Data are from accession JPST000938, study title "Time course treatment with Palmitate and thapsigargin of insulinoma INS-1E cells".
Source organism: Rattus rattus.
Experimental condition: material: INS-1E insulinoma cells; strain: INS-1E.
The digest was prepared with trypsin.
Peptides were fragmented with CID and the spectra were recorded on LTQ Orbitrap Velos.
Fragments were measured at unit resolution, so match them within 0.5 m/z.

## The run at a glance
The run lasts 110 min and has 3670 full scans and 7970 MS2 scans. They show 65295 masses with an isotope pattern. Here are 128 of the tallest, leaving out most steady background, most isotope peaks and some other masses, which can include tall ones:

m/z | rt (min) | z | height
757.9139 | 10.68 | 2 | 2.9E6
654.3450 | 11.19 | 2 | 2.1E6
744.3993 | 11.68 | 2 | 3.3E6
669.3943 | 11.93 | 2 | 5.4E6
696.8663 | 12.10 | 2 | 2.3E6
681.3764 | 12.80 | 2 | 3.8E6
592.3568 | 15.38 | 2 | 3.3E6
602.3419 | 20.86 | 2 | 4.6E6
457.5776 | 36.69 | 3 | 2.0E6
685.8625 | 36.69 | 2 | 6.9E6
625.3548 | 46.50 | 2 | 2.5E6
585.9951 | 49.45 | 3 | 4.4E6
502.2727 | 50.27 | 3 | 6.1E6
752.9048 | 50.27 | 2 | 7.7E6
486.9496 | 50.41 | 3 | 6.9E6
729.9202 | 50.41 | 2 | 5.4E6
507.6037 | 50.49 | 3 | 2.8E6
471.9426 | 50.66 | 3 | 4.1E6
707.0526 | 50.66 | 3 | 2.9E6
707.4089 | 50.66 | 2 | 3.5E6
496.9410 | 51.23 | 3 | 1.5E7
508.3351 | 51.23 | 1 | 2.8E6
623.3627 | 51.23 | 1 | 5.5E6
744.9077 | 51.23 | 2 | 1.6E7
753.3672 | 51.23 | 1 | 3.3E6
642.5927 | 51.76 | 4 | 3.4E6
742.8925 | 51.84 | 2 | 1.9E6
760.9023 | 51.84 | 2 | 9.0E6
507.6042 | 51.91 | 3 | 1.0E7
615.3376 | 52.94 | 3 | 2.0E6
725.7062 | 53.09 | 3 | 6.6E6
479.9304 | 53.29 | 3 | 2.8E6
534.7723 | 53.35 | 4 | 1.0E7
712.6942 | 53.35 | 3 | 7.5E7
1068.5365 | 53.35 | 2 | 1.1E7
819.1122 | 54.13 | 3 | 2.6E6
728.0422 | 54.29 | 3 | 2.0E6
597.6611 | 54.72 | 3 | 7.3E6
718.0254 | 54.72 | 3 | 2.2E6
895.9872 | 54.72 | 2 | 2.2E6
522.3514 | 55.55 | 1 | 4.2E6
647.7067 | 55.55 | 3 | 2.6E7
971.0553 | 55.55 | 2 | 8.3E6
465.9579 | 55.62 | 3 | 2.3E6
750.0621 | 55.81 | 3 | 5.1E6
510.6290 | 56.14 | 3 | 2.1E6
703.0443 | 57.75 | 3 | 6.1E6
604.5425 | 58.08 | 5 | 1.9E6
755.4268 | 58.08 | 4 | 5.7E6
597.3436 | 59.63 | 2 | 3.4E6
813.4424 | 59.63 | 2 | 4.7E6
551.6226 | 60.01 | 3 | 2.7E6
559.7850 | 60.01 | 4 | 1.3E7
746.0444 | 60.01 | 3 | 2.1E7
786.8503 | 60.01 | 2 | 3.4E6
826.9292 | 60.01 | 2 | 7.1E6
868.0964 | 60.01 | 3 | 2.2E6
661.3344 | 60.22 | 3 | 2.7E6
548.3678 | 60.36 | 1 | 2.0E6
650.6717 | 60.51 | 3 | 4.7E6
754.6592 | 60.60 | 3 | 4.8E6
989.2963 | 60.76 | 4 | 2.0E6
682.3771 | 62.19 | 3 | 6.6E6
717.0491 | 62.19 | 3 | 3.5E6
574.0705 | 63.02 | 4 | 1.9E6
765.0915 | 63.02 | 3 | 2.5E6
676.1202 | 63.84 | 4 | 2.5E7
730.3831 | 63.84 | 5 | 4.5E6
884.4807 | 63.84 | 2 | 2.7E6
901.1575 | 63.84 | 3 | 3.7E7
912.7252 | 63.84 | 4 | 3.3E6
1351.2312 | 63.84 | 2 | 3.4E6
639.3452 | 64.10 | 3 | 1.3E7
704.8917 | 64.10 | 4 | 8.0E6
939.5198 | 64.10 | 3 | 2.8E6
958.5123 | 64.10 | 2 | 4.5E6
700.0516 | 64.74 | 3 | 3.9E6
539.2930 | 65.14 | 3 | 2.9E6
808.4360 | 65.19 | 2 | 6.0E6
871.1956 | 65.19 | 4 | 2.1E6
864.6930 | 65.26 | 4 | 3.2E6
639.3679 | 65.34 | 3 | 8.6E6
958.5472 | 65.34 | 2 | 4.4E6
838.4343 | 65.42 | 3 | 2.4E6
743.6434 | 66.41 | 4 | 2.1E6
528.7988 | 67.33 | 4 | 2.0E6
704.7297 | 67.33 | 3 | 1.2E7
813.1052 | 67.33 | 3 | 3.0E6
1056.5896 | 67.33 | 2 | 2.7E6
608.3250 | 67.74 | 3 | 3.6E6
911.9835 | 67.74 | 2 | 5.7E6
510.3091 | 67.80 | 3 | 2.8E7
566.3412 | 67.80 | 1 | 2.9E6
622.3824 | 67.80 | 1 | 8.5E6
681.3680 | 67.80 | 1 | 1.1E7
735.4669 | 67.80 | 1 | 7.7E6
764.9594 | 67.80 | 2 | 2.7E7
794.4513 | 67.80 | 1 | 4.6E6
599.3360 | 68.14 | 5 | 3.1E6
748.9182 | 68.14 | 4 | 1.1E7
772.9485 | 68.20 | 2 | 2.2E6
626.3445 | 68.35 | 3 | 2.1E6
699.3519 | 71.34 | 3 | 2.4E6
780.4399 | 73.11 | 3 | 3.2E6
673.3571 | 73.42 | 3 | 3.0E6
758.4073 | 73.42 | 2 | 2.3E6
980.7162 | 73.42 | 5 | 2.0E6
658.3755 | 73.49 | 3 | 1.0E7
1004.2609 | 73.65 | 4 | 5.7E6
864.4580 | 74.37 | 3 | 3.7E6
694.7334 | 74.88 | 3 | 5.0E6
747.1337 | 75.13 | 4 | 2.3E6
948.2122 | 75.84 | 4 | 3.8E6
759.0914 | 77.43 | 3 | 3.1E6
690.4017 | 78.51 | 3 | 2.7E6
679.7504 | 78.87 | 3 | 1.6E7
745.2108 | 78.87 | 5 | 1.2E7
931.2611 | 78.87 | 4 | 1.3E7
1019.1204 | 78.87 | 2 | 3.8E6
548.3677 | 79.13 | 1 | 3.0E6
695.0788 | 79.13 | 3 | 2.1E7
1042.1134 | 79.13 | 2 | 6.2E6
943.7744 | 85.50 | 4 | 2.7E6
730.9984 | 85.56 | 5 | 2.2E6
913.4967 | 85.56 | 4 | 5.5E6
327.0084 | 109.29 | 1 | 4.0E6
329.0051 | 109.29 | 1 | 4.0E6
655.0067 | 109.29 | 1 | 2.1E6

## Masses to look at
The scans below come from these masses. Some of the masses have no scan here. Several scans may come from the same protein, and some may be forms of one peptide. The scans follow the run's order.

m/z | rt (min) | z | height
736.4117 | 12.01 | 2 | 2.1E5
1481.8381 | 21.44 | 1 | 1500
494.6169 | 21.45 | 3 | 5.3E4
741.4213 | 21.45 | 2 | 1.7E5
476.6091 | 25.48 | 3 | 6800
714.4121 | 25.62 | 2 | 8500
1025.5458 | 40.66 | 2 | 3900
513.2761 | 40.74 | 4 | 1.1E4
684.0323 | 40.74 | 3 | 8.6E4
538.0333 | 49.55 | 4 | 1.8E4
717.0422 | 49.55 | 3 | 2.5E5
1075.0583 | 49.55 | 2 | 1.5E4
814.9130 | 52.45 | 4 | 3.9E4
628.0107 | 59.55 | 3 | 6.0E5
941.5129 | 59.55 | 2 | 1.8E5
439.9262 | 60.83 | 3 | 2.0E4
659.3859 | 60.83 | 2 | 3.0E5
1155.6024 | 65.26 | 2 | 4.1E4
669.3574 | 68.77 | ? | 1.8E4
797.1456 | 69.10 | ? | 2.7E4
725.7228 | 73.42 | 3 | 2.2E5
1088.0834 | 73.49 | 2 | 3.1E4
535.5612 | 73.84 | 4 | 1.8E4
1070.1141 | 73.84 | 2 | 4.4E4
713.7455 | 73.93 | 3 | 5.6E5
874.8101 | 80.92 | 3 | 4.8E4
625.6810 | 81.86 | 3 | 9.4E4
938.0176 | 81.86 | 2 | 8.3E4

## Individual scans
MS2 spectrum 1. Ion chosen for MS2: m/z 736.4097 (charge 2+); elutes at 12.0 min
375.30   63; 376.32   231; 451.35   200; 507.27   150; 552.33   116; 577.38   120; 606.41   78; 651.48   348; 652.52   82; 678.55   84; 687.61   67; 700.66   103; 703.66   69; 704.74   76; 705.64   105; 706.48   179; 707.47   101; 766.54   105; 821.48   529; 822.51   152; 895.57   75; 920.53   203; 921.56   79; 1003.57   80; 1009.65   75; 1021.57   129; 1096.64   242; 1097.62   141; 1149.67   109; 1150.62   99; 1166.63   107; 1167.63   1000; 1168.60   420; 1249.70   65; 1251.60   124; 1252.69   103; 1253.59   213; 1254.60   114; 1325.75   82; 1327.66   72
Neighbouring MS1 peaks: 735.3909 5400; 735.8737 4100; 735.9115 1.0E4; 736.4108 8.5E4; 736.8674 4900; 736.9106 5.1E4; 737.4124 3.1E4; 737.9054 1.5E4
Explained peaks:
| m/z | ion |
|---|---|
| 376.32 | b1 |
| 451.35 | y1 |
| 552.33 | y2 |
| 577.38 | b3 |
| 651.48 | y3 |
| 652.52 | y3 isotope |
| 706.48 | b4 |
| 707.47 | b4 isotope |
| 766.54 | y4 |
| 821.48 | b5 |
| 822.51 | b5 isotope |
| 895.57 | y5 |
| 920.53 | b6 |
| 921.56 | b6 isotope |
| 1003.57 | b7-H2O |
| 1009.65 | y6 |
| 1021.57 | b7 |
| 1096.64 | y7 |
| 1097.62 | y7 isotope |
Candidate sequences:
- (+304.21)-ASNEDVTK(+304.21), high
From: PC4 and SFRS1-interacting protein (Psip1, Q812D1, Rattus norvegicus)

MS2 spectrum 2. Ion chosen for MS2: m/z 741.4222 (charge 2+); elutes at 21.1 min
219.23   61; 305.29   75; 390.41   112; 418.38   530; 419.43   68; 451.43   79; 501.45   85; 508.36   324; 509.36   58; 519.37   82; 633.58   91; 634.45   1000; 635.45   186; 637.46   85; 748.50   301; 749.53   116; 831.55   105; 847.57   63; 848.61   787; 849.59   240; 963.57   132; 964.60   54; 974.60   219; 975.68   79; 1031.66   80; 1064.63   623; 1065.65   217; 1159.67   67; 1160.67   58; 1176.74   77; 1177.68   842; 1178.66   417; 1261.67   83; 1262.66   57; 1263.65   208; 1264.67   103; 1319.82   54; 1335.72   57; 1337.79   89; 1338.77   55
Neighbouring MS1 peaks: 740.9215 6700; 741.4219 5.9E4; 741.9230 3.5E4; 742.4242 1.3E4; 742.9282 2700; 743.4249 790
Explained peaks:
| m/z | ion |
|---|---|
| 390.41 | a1 |
| 418.38 | b1 |
| 419.43 | b1 isotope |
| 451.43 | y1 |
| 501.45 | b2-H2O |
| 508.36 | y2 |
| 509.36 | y2 isotope |
| 519.37 | b2 |
| 634.45 | b3 |
| 635.45 | b3 isotope |
| 637.46 | y3 |
| 748.50 | b4 |
| 749.53 | b4 isotope |
| 831.55 | y5-NH3 |
| 848.61 | y5 |
| 849.59 | y5 isotope |
| 963.57 | y6 |
| 964.60 | y6 isotope |
| 974.60 | b6 |
| 975.68 | b6 isotope |
| 1031.66 | b7 |
| 1064.63 | y7 |
| 1065.65 | y7 isotope |
Candidate sequences:
- (+304.21)-ITDNPEGK(+304.21), high
From: FYN-binding protein 1 (Fyb1, D3ZIE4, Rattus norvegicus)

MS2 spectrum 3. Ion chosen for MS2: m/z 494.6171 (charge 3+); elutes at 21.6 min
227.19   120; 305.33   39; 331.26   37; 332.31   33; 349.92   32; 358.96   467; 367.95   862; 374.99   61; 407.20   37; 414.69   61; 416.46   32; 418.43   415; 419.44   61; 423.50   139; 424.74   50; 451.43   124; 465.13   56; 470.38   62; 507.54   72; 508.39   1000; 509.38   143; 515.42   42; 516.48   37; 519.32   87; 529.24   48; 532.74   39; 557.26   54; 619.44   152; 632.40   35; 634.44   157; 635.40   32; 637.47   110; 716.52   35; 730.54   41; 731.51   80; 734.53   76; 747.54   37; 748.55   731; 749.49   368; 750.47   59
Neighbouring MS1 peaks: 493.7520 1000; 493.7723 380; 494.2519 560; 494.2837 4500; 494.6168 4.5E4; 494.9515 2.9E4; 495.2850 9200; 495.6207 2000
Same neutral mass as scan 2, in a different charge state. Shared peaks include that scan's b1, b2, b3, b4, y1, y2 and y3.
Explained peaks:
| m/z | ion |
|---|---|
| 358.96 | y4-H2O²⁺ |
| 367.95 | y4²⁺ |
| 374.99 | b4²⁺ |
| 418.43 | b1 |
| 419.44 | b1 isotope |
| 423.50 | b5²⁺ |
| 451.43 | y1 |
| 508.39 | y2 |
| 509.38 | y2 isotope |
| 519.32 | b2 |
| 619.44 | y3-H2O |
| 634.44 | b3 |
| 635.40 | b3 isotope |
| 637.47 | y3 |
| 716.52 | y4-H2O |
| 731.51 | b4-NH3 |
| 734.53 | y4 |
| 748.55 | b4 |
| 749.49 | b4 isotope |
Candidate sequences:
- (+304.21)-ITDNPEGK(+304.21), high
From: FYN-binding protein 1 (Fyb1, D3ZIE4, Rattus norvegicus)

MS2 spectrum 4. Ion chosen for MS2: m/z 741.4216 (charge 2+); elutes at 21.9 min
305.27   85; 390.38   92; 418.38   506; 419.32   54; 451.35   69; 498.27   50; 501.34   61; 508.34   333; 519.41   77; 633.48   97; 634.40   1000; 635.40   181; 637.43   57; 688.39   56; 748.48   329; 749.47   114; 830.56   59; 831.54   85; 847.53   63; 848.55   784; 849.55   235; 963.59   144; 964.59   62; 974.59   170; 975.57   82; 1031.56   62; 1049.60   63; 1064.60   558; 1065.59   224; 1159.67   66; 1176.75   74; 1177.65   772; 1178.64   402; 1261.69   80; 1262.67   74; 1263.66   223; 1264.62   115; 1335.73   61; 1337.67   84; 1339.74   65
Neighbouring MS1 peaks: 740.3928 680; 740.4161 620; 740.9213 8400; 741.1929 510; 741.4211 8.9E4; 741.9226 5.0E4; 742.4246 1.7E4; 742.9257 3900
The same neutral mass as scan 3, at another charge and at about the same time. The peaks in common include that scan's b1, b2, b3, b4, y1, y2 and y3.
Explained peaks:
| m/z | ion |
|---|---|
| 390.38 | a1 |
| 418.38 | b1 |
| 419.32 | b1 isotope |
| 451.35 | y1 |
| 501.34 | b2-H2O |
| 508.34 | y2 |
| 519.41 | b2 |
| 634.40 | b3 |
| 635.40 | b3 isotope |
| 637.43 | y3 |
| 748.48 | b4 |
| 749.47 | b4 isotope |
| 830.56 | y5-H2O |
| 831.54 | y5-NH3 |
| 848.55 | y5 |
| 849.55 | y5 isotope |
| 963.59 | y6 |
| 964.59 | y6 isotope |
| 974.59 | b6 |
| 975.57 | b6 isotope |
| 1031.56 | b7 |
| 1064.60 | y7 |
| 1065.59 | y7 isotope |
Candidate sequences:
- (+304.21)-ITDNPEGK(+304.21), high
From: FYN-binding protein 1 (Fyb1, D3ZIE4, Rattus norvegicus)

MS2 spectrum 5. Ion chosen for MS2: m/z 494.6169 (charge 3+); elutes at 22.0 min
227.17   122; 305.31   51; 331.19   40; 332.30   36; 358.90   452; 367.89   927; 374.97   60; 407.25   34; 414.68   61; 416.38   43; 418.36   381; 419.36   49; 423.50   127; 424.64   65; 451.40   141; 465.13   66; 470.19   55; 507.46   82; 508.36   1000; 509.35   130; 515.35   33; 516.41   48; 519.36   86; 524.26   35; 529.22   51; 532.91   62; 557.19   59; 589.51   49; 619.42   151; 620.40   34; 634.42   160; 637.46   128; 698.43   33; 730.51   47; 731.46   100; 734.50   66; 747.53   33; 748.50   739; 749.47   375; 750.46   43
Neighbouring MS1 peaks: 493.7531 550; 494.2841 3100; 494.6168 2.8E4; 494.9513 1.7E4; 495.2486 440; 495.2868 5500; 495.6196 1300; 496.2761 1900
Same neutral mass as scan 4, in a different charge state and at about the same time. Recurring here: scan 4's b1, b2, b3, b4, y1, y2 and y3.
Explained peaks:
| m/z | ion |
|---|---|
| 358.90 | y4-H2O²⁺ |
| 367.89 | y4²⁺ |
| 418.36 | b1 |
| 419.36 | b1 isotope |
| 423.50 | b5²⁺ |
| 451.40 | y1 |
| 507.46 | b7-H2O²⁺ |
| 508.36 | y2 |
| 509.35 | y2 isotope |
| 516.41 | b7²⁺ |
| 519.36 | b2 |
| 532.91 | y7²⁺ |
| 619.42 | y3-H2O |
| 634.42 | b3 |
| 637.46 | y3 |
| 730.51 | b4-H2O |
| 731.46 | b4-NH3 |
| 734.50 | y4 |
| 748.50 | b4 |
| 749.47 | b4 isotope |
Candidate sequences:
- (+304.21)-ITDNPEGK(+304.21), high
From: FYN-binding protein 1 (Fyb1, D3ZIE4, Rattus norvegicus)

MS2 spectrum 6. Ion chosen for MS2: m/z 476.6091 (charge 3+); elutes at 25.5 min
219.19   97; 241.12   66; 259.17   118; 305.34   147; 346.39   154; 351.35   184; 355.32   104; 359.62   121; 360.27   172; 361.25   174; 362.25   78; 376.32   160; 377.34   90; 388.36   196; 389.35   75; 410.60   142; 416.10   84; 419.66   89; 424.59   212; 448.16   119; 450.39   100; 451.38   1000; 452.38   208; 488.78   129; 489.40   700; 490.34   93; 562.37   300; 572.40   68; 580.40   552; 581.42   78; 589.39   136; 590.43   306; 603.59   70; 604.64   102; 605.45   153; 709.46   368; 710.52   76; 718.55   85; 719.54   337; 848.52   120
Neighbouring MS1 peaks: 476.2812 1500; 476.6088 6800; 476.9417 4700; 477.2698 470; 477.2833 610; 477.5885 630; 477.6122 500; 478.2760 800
Explained peaks:
| m/z | ion |
|---|---|
| 351.35 | b4-H2O²⁺ |
| 355.32 | y3²⁺ |
| 360.27 | b4²⁺ |
| 376.32 | b1 |
| 419.66 | y4²⁺ |
| 451.38 | y1 |
| 452.38 | y1 isotope |
| 489.40 | b2 or b6²⁺ |
| 562.37 | a3 |
| 572.40 | b3-H2O |
| 580.40 | y2 |
| 581.42 | y2 isotope |
| 590.43 | b3 |
| 709.46 | y3 |
| 710.52 | y3 isotope |
| 719.54 | b4 |
| 848.52 | b5 |
Candidate sequences:
- (+304.21)-AITEEEK(+304.21), high
From: Large ribosomal subunit protein eL13 (Rpl13, P41123, Rattus norvegicus)

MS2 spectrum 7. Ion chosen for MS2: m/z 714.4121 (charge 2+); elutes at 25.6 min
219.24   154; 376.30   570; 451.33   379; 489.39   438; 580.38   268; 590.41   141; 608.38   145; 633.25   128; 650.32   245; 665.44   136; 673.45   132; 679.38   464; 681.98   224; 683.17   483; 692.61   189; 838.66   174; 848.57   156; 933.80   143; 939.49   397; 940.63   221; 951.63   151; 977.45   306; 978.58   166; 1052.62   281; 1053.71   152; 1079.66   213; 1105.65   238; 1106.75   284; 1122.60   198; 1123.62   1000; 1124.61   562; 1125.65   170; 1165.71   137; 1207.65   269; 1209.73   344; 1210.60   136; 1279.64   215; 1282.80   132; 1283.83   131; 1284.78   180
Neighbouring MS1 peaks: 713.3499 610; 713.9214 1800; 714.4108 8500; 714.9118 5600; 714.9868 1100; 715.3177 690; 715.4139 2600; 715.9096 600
The same neutral mass as scan 6, at another charge and at about the same time. The peaks in common include scan 6's b1, b3, b5, y1 and y2.
Explained peaks:
| m/z | ion |
|---|---|
| 376.30 | b1 |
| 451.33 | y1 |
| 489.39 | b2 |
| 580.38 | y2 |
| 590.41 | b3 |
| 838.66 | y4 |
| 848.57 | b5 |
| 939.49 | y5 |
| 940.63 | y5 isotope |
| 977.45 | b6 |
| 978.58 | b6 isotope |
| 1052.62 | y6 |
| 1053.71 | y6 isotope |
Candidate sequences:
- (+304.21)-AITEEEK(+304.21), high
From: Large ribosomal subunit protein eL13 (Rpl13, P41123, Rattus norvegicus)

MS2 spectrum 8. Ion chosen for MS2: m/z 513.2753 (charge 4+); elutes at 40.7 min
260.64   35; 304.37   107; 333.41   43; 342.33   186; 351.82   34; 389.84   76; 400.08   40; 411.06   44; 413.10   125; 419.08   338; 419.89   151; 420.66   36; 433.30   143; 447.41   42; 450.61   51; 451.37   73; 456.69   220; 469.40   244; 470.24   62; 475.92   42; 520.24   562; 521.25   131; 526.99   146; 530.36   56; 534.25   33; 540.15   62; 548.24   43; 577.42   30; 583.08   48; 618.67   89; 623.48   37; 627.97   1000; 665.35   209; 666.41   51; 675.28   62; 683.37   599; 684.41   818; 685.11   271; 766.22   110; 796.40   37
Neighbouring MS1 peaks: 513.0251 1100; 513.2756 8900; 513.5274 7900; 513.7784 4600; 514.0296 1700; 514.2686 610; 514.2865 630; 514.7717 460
Explained peaks:
| m/z | ion |
|---|---|
| 304.37 | y2 |
| 342.33 | y5²⁺ |
| 433.30 | y3 |
| 456.69 | y7²⁺ |
| 469.40 | b3²⁺ |
| 520.24 | y4 |
| 521.25 | y4 isotope |
| 526.99 | b4²⁺ |
| 627.97 | b6²⁺ |
| 665.35 | y5-H2O |
| 683.37 | y5 |
| 684.41 | b7²⁺ |
| 766.22 | b8²⁺ |
| 796.40 | y6 |
Candidate sequences:
- (+304.21)-TK(+304.21)VDSDLYSEER, high
From: Interferon gamma inducible protein, isoform CRA_a (Ifi47, A6HDU9, Rattus norvegicus)

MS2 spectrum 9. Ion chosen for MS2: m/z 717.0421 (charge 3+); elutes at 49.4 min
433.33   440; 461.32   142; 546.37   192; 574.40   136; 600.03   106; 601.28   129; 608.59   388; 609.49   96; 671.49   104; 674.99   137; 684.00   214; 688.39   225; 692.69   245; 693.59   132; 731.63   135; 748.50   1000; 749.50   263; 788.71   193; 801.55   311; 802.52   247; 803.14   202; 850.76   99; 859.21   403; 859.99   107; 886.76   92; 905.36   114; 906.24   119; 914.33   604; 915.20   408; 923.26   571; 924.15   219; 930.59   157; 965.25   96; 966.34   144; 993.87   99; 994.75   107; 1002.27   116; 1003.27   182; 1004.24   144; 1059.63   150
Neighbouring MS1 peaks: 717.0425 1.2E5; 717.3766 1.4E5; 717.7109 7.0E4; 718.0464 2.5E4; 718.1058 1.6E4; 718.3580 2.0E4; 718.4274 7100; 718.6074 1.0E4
Explained peaks:
| m/z | ion |
|---|---|
| 433.33 | b1 |
| 461.32 | y4 |
| 546.37 | b2 |
| 574.40 | y5 |
| 608.59 | y10²⁺ |
| 674.99 | b9²⁺ |
| 688.39 | y6 |
| 731.63 | b10²⁺ |
| 748.50 | b4 |
| 749.50 | b4 isotope |
| 788.71 | b11²⁺ |
| 801.55 | y7 |
| 859.21 | y15²⁺ |
| 886.76 | b13-H2O²⁺ |
| 930.59 | y8 |
| 1059.63 | y9 |
Candidate sequences:
- (+304.21)-QISDGEREELNLTANR, high
From: BAG cochaperone 2 (Bag2, A0ABK0LSR0, Rattus norvegicus)

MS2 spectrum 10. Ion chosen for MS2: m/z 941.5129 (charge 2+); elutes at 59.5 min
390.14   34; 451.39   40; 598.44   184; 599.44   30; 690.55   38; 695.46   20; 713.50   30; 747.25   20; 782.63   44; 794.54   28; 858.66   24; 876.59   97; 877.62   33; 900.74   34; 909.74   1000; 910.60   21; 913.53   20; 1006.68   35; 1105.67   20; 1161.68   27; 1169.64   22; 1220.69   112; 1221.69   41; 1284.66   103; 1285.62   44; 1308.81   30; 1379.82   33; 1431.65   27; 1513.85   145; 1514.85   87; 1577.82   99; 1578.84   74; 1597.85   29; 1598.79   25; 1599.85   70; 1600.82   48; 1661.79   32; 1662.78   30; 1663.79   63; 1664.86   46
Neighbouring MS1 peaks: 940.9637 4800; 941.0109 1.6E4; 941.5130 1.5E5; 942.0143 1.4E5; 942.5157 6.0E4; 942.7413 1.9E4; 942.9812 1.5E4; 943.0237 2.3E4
Explained peaks:
| m/z | ion |
|---|---|
| 390.14 | b3 |
| 451.39 | y1 |
| 598.44 | y2 |
| 599.44 | y2 isotope |
| 690.55 | y6²⁺ |
| 695.46 | y3-H2O |
| 713.50 | y3 |
| 782.63 | y8²⁺ |
| 858.66 | y4-H2O |
| 876.59 | y4 |
| 877.62 | y4 isotope |
| 1006.68 | b6 |
| 1169.64 | b7 |
| 1284.66 | b8 |
| 1285.62 | b8 isotope |
| 1308.81 | y5 |
| 1379.82 | y6 |
| 1431.65 | b9 |
Candidate sequences:
- (+42.01)-M(+15.99)EAIAK(+304.21)YDFK(+304.21), high
From: Growth factor receptor-bound protein 2 (Grb2, P62994, Rattus norvegicus)

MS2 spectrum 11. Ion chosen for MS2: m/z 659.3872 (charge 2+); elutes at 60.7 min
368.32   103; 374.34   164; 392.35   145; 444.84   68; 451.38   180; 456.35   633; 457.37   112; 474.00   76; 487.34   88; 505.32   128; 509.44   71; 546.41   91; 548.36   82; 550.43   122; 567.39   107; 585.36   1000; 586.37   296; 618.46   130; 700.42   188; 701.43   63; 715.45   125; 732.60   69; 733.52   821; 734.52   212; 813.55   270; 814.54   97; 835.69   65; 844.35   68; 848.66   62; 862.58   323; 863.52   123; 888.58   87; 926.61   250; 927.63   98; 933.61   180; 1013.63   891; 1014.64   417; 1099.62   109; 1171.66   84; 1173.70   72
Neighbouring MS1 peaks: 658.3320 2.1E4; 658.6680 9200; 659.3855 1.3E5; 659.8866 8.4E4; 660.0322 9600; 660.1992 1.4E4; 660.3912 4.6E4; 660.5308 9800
Explained peaks:
| m/z | ion |
|---|---|
| 368.32 | y3-NH3 |
| 392.35 | b1 |
| 456.35 | y4 |
| 457.37 | y4 isotope |
| 487.34 | b2-H2O |
| 505.32 | b2 |
| 567.39 | y5-H2O |
| 585.36 | y5 |
| 586.37 | y5 isotope |
| 618.46 | b3 |
| 700.42 | y6 |
| 701.43 | y6 isotope |
| 715.45 | b4-H2O |
| 733.52 | b4 |
| 734.52 | b4 isotope |
| 813.55 | y7 |
| 814.54 | y7 isotope |
| 862.58 | b5 |
| 863.52 | b5 isotope |
| 926.61 | y8 |
| 927.63 | y8 isotope |
| 933.61 | b6 |
Candidate sequences:
- (+304.21)-SILDEAPLR, high
From: Rab GTPase-binding effector protein 2 (Rabep2, Q62835, Rattus norvegicus)

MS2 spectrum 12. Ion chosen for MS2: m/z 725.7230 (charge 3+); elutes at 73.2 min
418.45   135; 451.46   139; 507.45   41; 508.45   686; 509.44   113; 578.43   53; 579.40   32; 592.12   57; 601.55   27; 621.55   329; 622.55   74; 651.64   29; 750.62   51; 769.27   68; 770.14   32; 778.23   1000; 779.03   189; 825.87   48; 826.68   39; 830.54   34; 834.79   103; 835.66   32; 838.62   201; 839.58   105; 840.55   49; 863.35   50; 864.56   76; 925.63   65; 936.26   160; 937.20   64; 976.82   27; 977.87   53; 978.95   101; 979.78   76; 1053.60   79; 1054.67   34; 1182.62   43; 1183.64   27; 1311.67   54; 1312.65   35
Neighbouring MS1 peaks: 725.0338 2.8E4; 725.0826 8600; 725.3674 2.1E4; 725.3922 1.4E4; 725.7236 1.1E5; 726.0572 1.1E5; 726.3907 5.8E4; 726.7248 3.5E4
Explained peaks:
| m/z | ion |
|---|---|
| 418.45 | b1 |
| 451.46 | y1 |
| 508.45 | y2 |
| 509.44 | y2 isotope |
| 578.43 | b2 |
| 592.12 | b7²⁺ |
| 621.55 | y3 |
| 622.55 | y3 isotope |
| 750.62 | y4 |
| 778.23 | b10²⁺ |
| 834.79 | b11²⁺ |
| 838.62 | b4 |
| 839.58 | b4 isotope |
| 864.56 | y5 |
| 925.63 | b5 |
| 1053.60 | b6 |
| 1054.67 | b6 isotope |
| 1182.62 | b7 |
| 1183.64 | b7 isotope |
| 1311.67 | b8 |
| 1312.65 | b8 isotope |
Candidate sequences:
- (+304.21)-IC(+57.02)FLSQEENELGK(+304.21), high
From: Islet cell autoantigen 1 (Ica1, Q63054, Rattus norvegicus)

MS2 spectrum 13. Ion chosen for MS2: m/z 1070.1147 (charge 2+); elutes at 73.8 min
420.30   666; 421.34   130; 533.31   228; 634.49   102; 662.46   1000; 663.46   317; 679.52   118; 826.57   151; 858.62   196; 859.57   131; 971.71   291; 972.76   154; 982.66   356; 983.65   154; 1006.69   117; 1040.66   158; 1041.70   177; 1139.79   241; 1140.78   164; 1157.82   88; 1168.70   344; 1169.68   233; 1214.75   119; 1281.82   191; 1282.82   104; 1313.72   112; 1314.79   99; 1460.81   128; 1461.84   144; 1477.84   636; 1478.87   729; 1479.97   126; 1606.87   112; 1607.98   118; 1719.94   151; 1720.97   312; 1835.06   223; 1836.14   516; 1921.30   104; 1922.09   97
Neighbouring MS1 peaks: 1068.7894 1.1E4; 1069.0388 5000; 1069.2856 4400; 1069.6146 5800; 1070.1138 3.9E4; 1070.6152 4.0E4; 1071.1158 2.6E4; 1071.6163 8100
Explained peaks:
| m/z | ion |
|---|---|
| 420.30 | b1 |
| 421.34 | b1 isotope |
| 533.31 | b2 |
| 634.49 | a3 |
| 662.46 | b3 |
| 663.46 | b3 isotope |
| 679.52 | y3 |
| 826.57 | y4 |
| 858.62 | b5 |
| 859.57 | b5 isotope |
| 971.71 | b6 |
| 972.76 | b6 isotope |
| 982.66 | y6 |
| 983.65 | y6 isotope |
| 1040.66 | b7-H2O |
| 1139.79 | b8-H2O |
| 1140.78 | b8-H2O isotope |
| 1157.82 | b8 |
| 1168.70 | y8 |
| 1169.68 | y8 isotope |
| 1214.75 | b9 |
| 1281.82 | y9 |
| 1282.82 | y9 isotope |
| 1313.72 | b10 |
| 1314.79 | b10 isotope |
| 1460.81 | b11 |
| 1461.84 | b11 isotope |
| 1477.84 | y11 |
| 1478.87 | y11 isotope |
| 1606.87 | y12 |
| 1607.98 | y12 isotope |
| 1719.94 | y13 |
Candidate sequences:
- (+304.21)-DLEPVLSVGVFNNK(+304.21), high
From: Torsin (Tor1b, A6JU10, Rattus norvegicus)

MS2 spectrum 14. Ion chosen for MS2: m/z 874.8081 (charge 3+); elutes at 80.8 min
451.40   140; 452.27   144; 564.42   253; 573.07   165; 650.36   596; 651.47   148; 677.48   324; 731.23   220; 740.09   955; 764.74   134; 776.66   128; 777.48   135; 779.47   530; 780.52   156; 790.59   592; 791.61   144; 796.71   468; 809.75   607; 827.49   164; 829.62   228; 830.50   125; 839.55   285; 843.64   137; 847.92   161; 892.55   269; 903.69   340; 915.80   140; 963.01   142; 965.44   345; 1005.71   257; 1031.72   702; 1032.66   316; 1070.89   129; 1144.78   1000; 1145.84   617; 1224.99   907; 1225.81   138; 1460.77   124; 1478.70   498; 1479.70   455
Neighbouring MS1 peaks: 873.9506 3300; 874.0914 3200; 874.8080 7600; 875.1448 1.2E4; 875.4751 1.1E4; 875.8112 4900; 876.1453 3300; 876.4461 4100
Explained peaks:
| m/z | ion |
|---|---|
| 564.42 | b3 |
| 573.07 | b8²⁺ |
| 650.36 | y5 |
| 651.47 | y5 isotope |
| 677.48 | b4 |
| 740.09 | y12²⁺ |
| 779.47 | y6 |
| 780.52 | y6 isotope |
| 790.59 | b5 |
| 791.61 | b5 isotope |
| 796.71 | y13²⁺ |
| 809.75 | b12²⁺ |
| 892.55 | y7 |
| 903.69 | b6 |
| 1005.71 | y8 |
| 1031.72 | b7 |
| 1032.66 | b7 isotope |
| 1144.78 | b8 |
| 1145.84 | b8 isotope |
| 1224.99 | b19²⁺ |
| 1460.77 | y12-H2O |
| 1478.70 | y12 |
| 1479.70 | y12 isotope |
Candidate sequences:
- (+304.21)-TSALLLQLPDNM(+15.99)LLESM(+15.99)QIR, high
From: Unconventional myosin-XIX (Myo19, D3Z8I9, Rattus norvegicus)

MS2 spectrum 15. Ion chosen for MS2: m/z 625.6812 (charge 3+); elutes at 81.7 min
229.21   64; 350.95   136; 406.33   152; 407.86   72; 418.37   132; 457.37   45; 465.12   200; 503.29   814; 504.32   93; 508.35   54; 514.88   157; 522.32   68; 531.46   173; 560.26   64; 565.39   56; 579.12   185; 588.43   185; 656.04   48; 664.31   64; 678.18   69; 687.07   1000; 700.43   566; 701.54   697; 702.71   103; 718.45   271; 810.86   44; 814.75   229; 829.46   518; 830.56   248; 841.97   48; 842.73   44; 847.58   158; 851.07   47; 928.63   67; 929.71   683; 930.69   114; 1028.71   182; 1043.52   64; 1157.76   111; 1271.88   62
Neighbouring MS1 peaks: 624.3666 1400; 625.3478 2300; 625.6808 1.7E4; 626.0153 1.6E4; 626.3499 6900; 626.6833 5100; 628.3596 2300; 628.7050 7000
Explained peaks:
| m/z | ion |
|---|---|
| 229.21 | y2-NH3 |
| 406.33 | y3 |
| 407.86 | b5²⁺ |
| 418.37 | b1 |
| 503.29 | y4 |
| 504.32 | y4 isotope |
| 514.88 | b7²⁺ |
| 522.32 | y9-H2O²⁺ |
| 531.46 | b2 or y9²⁺ |
| 588.43 | b3 |
| 678.18 | b10-H2O²⁺ |
| 687.07 | b10²⁺ |
| 700.43 | y6-H2O |
| 701.54 | b4 |
| 702.71 | b4 isotope |
| 718.45 | y6 |
| 814.75 | b5 |
| 841.97 | b13-H2O²⁺ |
| 847.58 | y7 |
| 851.07 | b13²⁺ |
| 929.71 | b6 |
| 930.69 | b6 isotope |
| 1028.71 | b7 |
| 1043.52 | y9-H2O |
| 1157.76 | b8 |
| 1271.88 | b9 |
Candidate sequences:
- (+304.21)-LLGILDVENTPC(+57.02)AR, high
From: Cytochrome c oxidase assembly protein COX20, mitochondrial (Cox20, A0ABK0KZQ7, Rattus norvegicus)

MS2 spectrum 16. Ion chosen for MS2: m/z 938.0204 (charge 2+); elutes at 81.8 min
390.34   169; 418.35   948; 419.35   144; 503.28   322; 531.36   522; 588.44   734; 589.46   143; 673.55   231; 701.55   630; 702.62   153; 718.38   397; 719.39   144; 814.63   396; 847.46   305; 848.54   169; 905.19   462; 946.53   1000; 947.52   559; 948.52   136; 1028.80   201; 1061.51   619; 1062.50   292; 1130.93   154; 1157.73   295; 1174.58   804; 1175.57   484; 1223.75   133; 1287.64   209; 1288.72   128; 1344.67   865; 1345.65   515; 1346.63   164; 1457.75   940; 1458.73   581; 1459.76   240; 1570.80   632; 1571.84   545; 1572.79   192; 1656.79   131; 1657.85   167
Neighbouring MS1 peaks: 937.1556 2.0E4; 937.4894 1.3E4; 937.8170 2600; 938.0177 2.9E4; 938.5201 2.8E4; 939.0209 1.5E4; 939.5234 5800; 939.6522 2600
Same neutral mass as scan 15, in a different charge state and at about the same time. Recurring here: that scan's b3, b4, b5, b7, b8, y4, y6 and y7.
Explained peaks:
| m/z | ion |
|---|---|
| 390.34 | a1 |
| 418.35 | b1 |
| 419.35 | b1 isotope |
| 503.28 | y4 |
| 531.36 | b2 or y9²⁺ |
| 588.44 | b3 |
| 589.46 | b3 isotope |
| 673.55 | a4 |
| 701.55 | b4 |
| 702.62 | b4 isotope |
| 718.38 | y6 |
| 719.39 | y6 isotope |
| 814.63 | b5 |
| 847.46 | y7 |
| 848.54 | y7 isotope |
| 946.53 | y8 |
| 947.52 | y8 isotope |
| 1028.80 | b7 |
| 1061.51 | y9 |
| 1062.50 | y9 isotope |
| 1157.73 | b8 |
| 1174.58 | y10 |
| 1175.57 | y10 isotope |
| 1287.64 | y11 |
| 1288.72 | y11 isotope |
| 1344.67 | y12 |
| 1345.65 | y12 isotope |
| 1457.75 | y13 |
| 1458.73 | y13 isotope |
Candidate sequences:
- (+304.21)-LLGILDVENTPC(+57.02)AR, high
From: Cytochrome c oxidase assembly protein COX20, mitochondrial (Cox20, A0ABK0KZQ7, Rattus norvegicus)

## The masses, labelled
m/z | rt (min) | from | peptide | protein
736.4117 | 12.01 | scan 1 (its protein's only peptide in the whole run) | (+304.21)-ASNEDVTK(+304.21) | Psip1 (rests on one peptide)
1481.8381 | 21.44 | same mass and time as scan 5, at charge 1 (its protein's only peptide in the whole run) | (+304.21)-ITDNPEGK(+304.21) | Fyb1 (rests on one peptide)
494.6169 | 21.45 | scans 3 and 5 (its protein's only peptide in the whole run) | (+304.21)-ITDNPEGK(+304.21) | Fyb1 (rests on one peptide)
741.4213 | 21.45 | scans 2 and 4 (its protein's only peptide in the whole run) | (+304.21)-ITDNPEGK(+304.21) | Fyb1 (rests on one peptide)
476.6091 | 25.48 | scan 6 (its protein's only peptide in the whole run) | (+304.21)-AITEEEK(+304.21) | Rpl13 (rests on one peptide)
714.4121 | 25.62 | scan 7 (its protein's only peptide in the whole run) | (+304.21)-AITEEEK(+304.21) | Rpl13 (rests on one peptide)
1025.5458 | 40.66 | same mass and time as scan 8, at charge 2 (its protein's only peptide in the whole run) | (+304.21)-TK(+304.21)VDSDLYSEER | Ifi47 (rests on one peptide)
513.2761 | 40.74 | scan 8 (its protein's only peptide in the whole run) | (+304.21)-TK(+304.21)VDSDLYSEER | Ifi47 (rests on one peptide)
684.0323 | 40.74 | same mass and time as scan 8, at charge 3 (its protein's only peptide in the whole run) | (+304.21)-TK(+304.21)VDSDLYSEER | Ifi47 (rests on one peptide)
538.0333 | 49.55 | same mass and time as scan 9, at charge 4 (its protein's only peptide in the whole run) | (+304.21)-QISDGEREELNLTANR | Bag2 (rests on one peptide)
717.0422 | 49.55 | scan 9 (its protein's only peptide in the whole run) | (+304.21)-QISDGEREELNLTANR | Bag2 (rests on one peptide)
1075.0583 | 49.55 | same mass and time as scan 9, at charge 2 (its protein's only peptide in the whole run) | (+304.21)-QISDGEREELNLTANR | Bag2 (rests on one peptide)
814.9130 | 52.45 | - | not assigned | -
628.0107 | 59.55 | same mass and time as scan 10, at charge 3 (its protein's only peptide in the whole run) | (+42.01)-M(+15.99)EAIAK(+304.21)YDFK(+304.21) | Grb2 (rests on one peptide)
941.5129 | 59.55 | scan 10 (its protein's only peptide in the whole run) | (+42.01)-M(+15.99)EAIAK(+304.21)YDFK(+304.21) | Grb2 (rests on one peptide)
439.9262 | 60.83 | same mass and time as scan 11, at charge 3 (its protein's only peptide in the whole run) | (+304.21)-SILDEAPLR | Rabep2 (rests on one peptide)
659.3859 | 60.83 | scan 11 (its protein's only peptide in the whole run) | (+304.21)-SILDEAPLR | Rabep2 (rests on one peptide)
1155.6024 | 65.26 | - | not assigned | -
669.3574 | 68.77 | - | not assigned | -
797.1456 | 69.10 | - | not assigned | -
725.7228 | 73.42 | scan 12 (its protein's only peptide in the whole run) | (+304.21)-IC(+57.02)FLSQEENELGK(+304.21) | Ica1 (rests on one peptide)
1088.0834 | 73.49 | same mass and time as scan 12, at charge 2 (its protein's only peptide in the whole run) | (+304.21)-IC(+57.02)FLSQEENELGK(+304.21) | Ica1 (rests on one peptide)
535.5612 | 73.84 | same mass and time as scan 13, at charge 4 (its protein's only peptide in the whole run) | (+304.21)-DLEPVLSVGVFNNK(+304.21) | Tor1b (rests on one peptide)
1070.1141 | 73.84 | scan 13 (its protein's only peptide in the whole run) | (+304.21)-DLEPVLSVGVFNNK(+304.21) | Tor1b (rests on one peptide)
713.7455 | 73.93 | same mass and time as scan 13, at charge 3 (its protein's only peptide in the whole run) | (+304.21)-DLEPVLSVGVFNNK(+304.21) | Tor1b (rests on one peptide)
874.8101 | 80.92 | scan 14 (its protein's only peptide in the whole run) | (+304.21)-TSALLLQLPDNM(+15.99)LLESM(+15.99)QIR | Myo19 (rests on one peptide)
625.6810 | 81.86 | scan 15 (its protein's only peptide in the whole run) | (+304.21)-LLGILDVENTPC(+57.02)AR | Cox20 (rests on one peptide)
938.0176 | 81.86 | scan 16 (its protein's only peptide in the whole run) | (+304.21)-LLGILDVENTPC(+57.02)AR | Cox20 (rests on one peptide)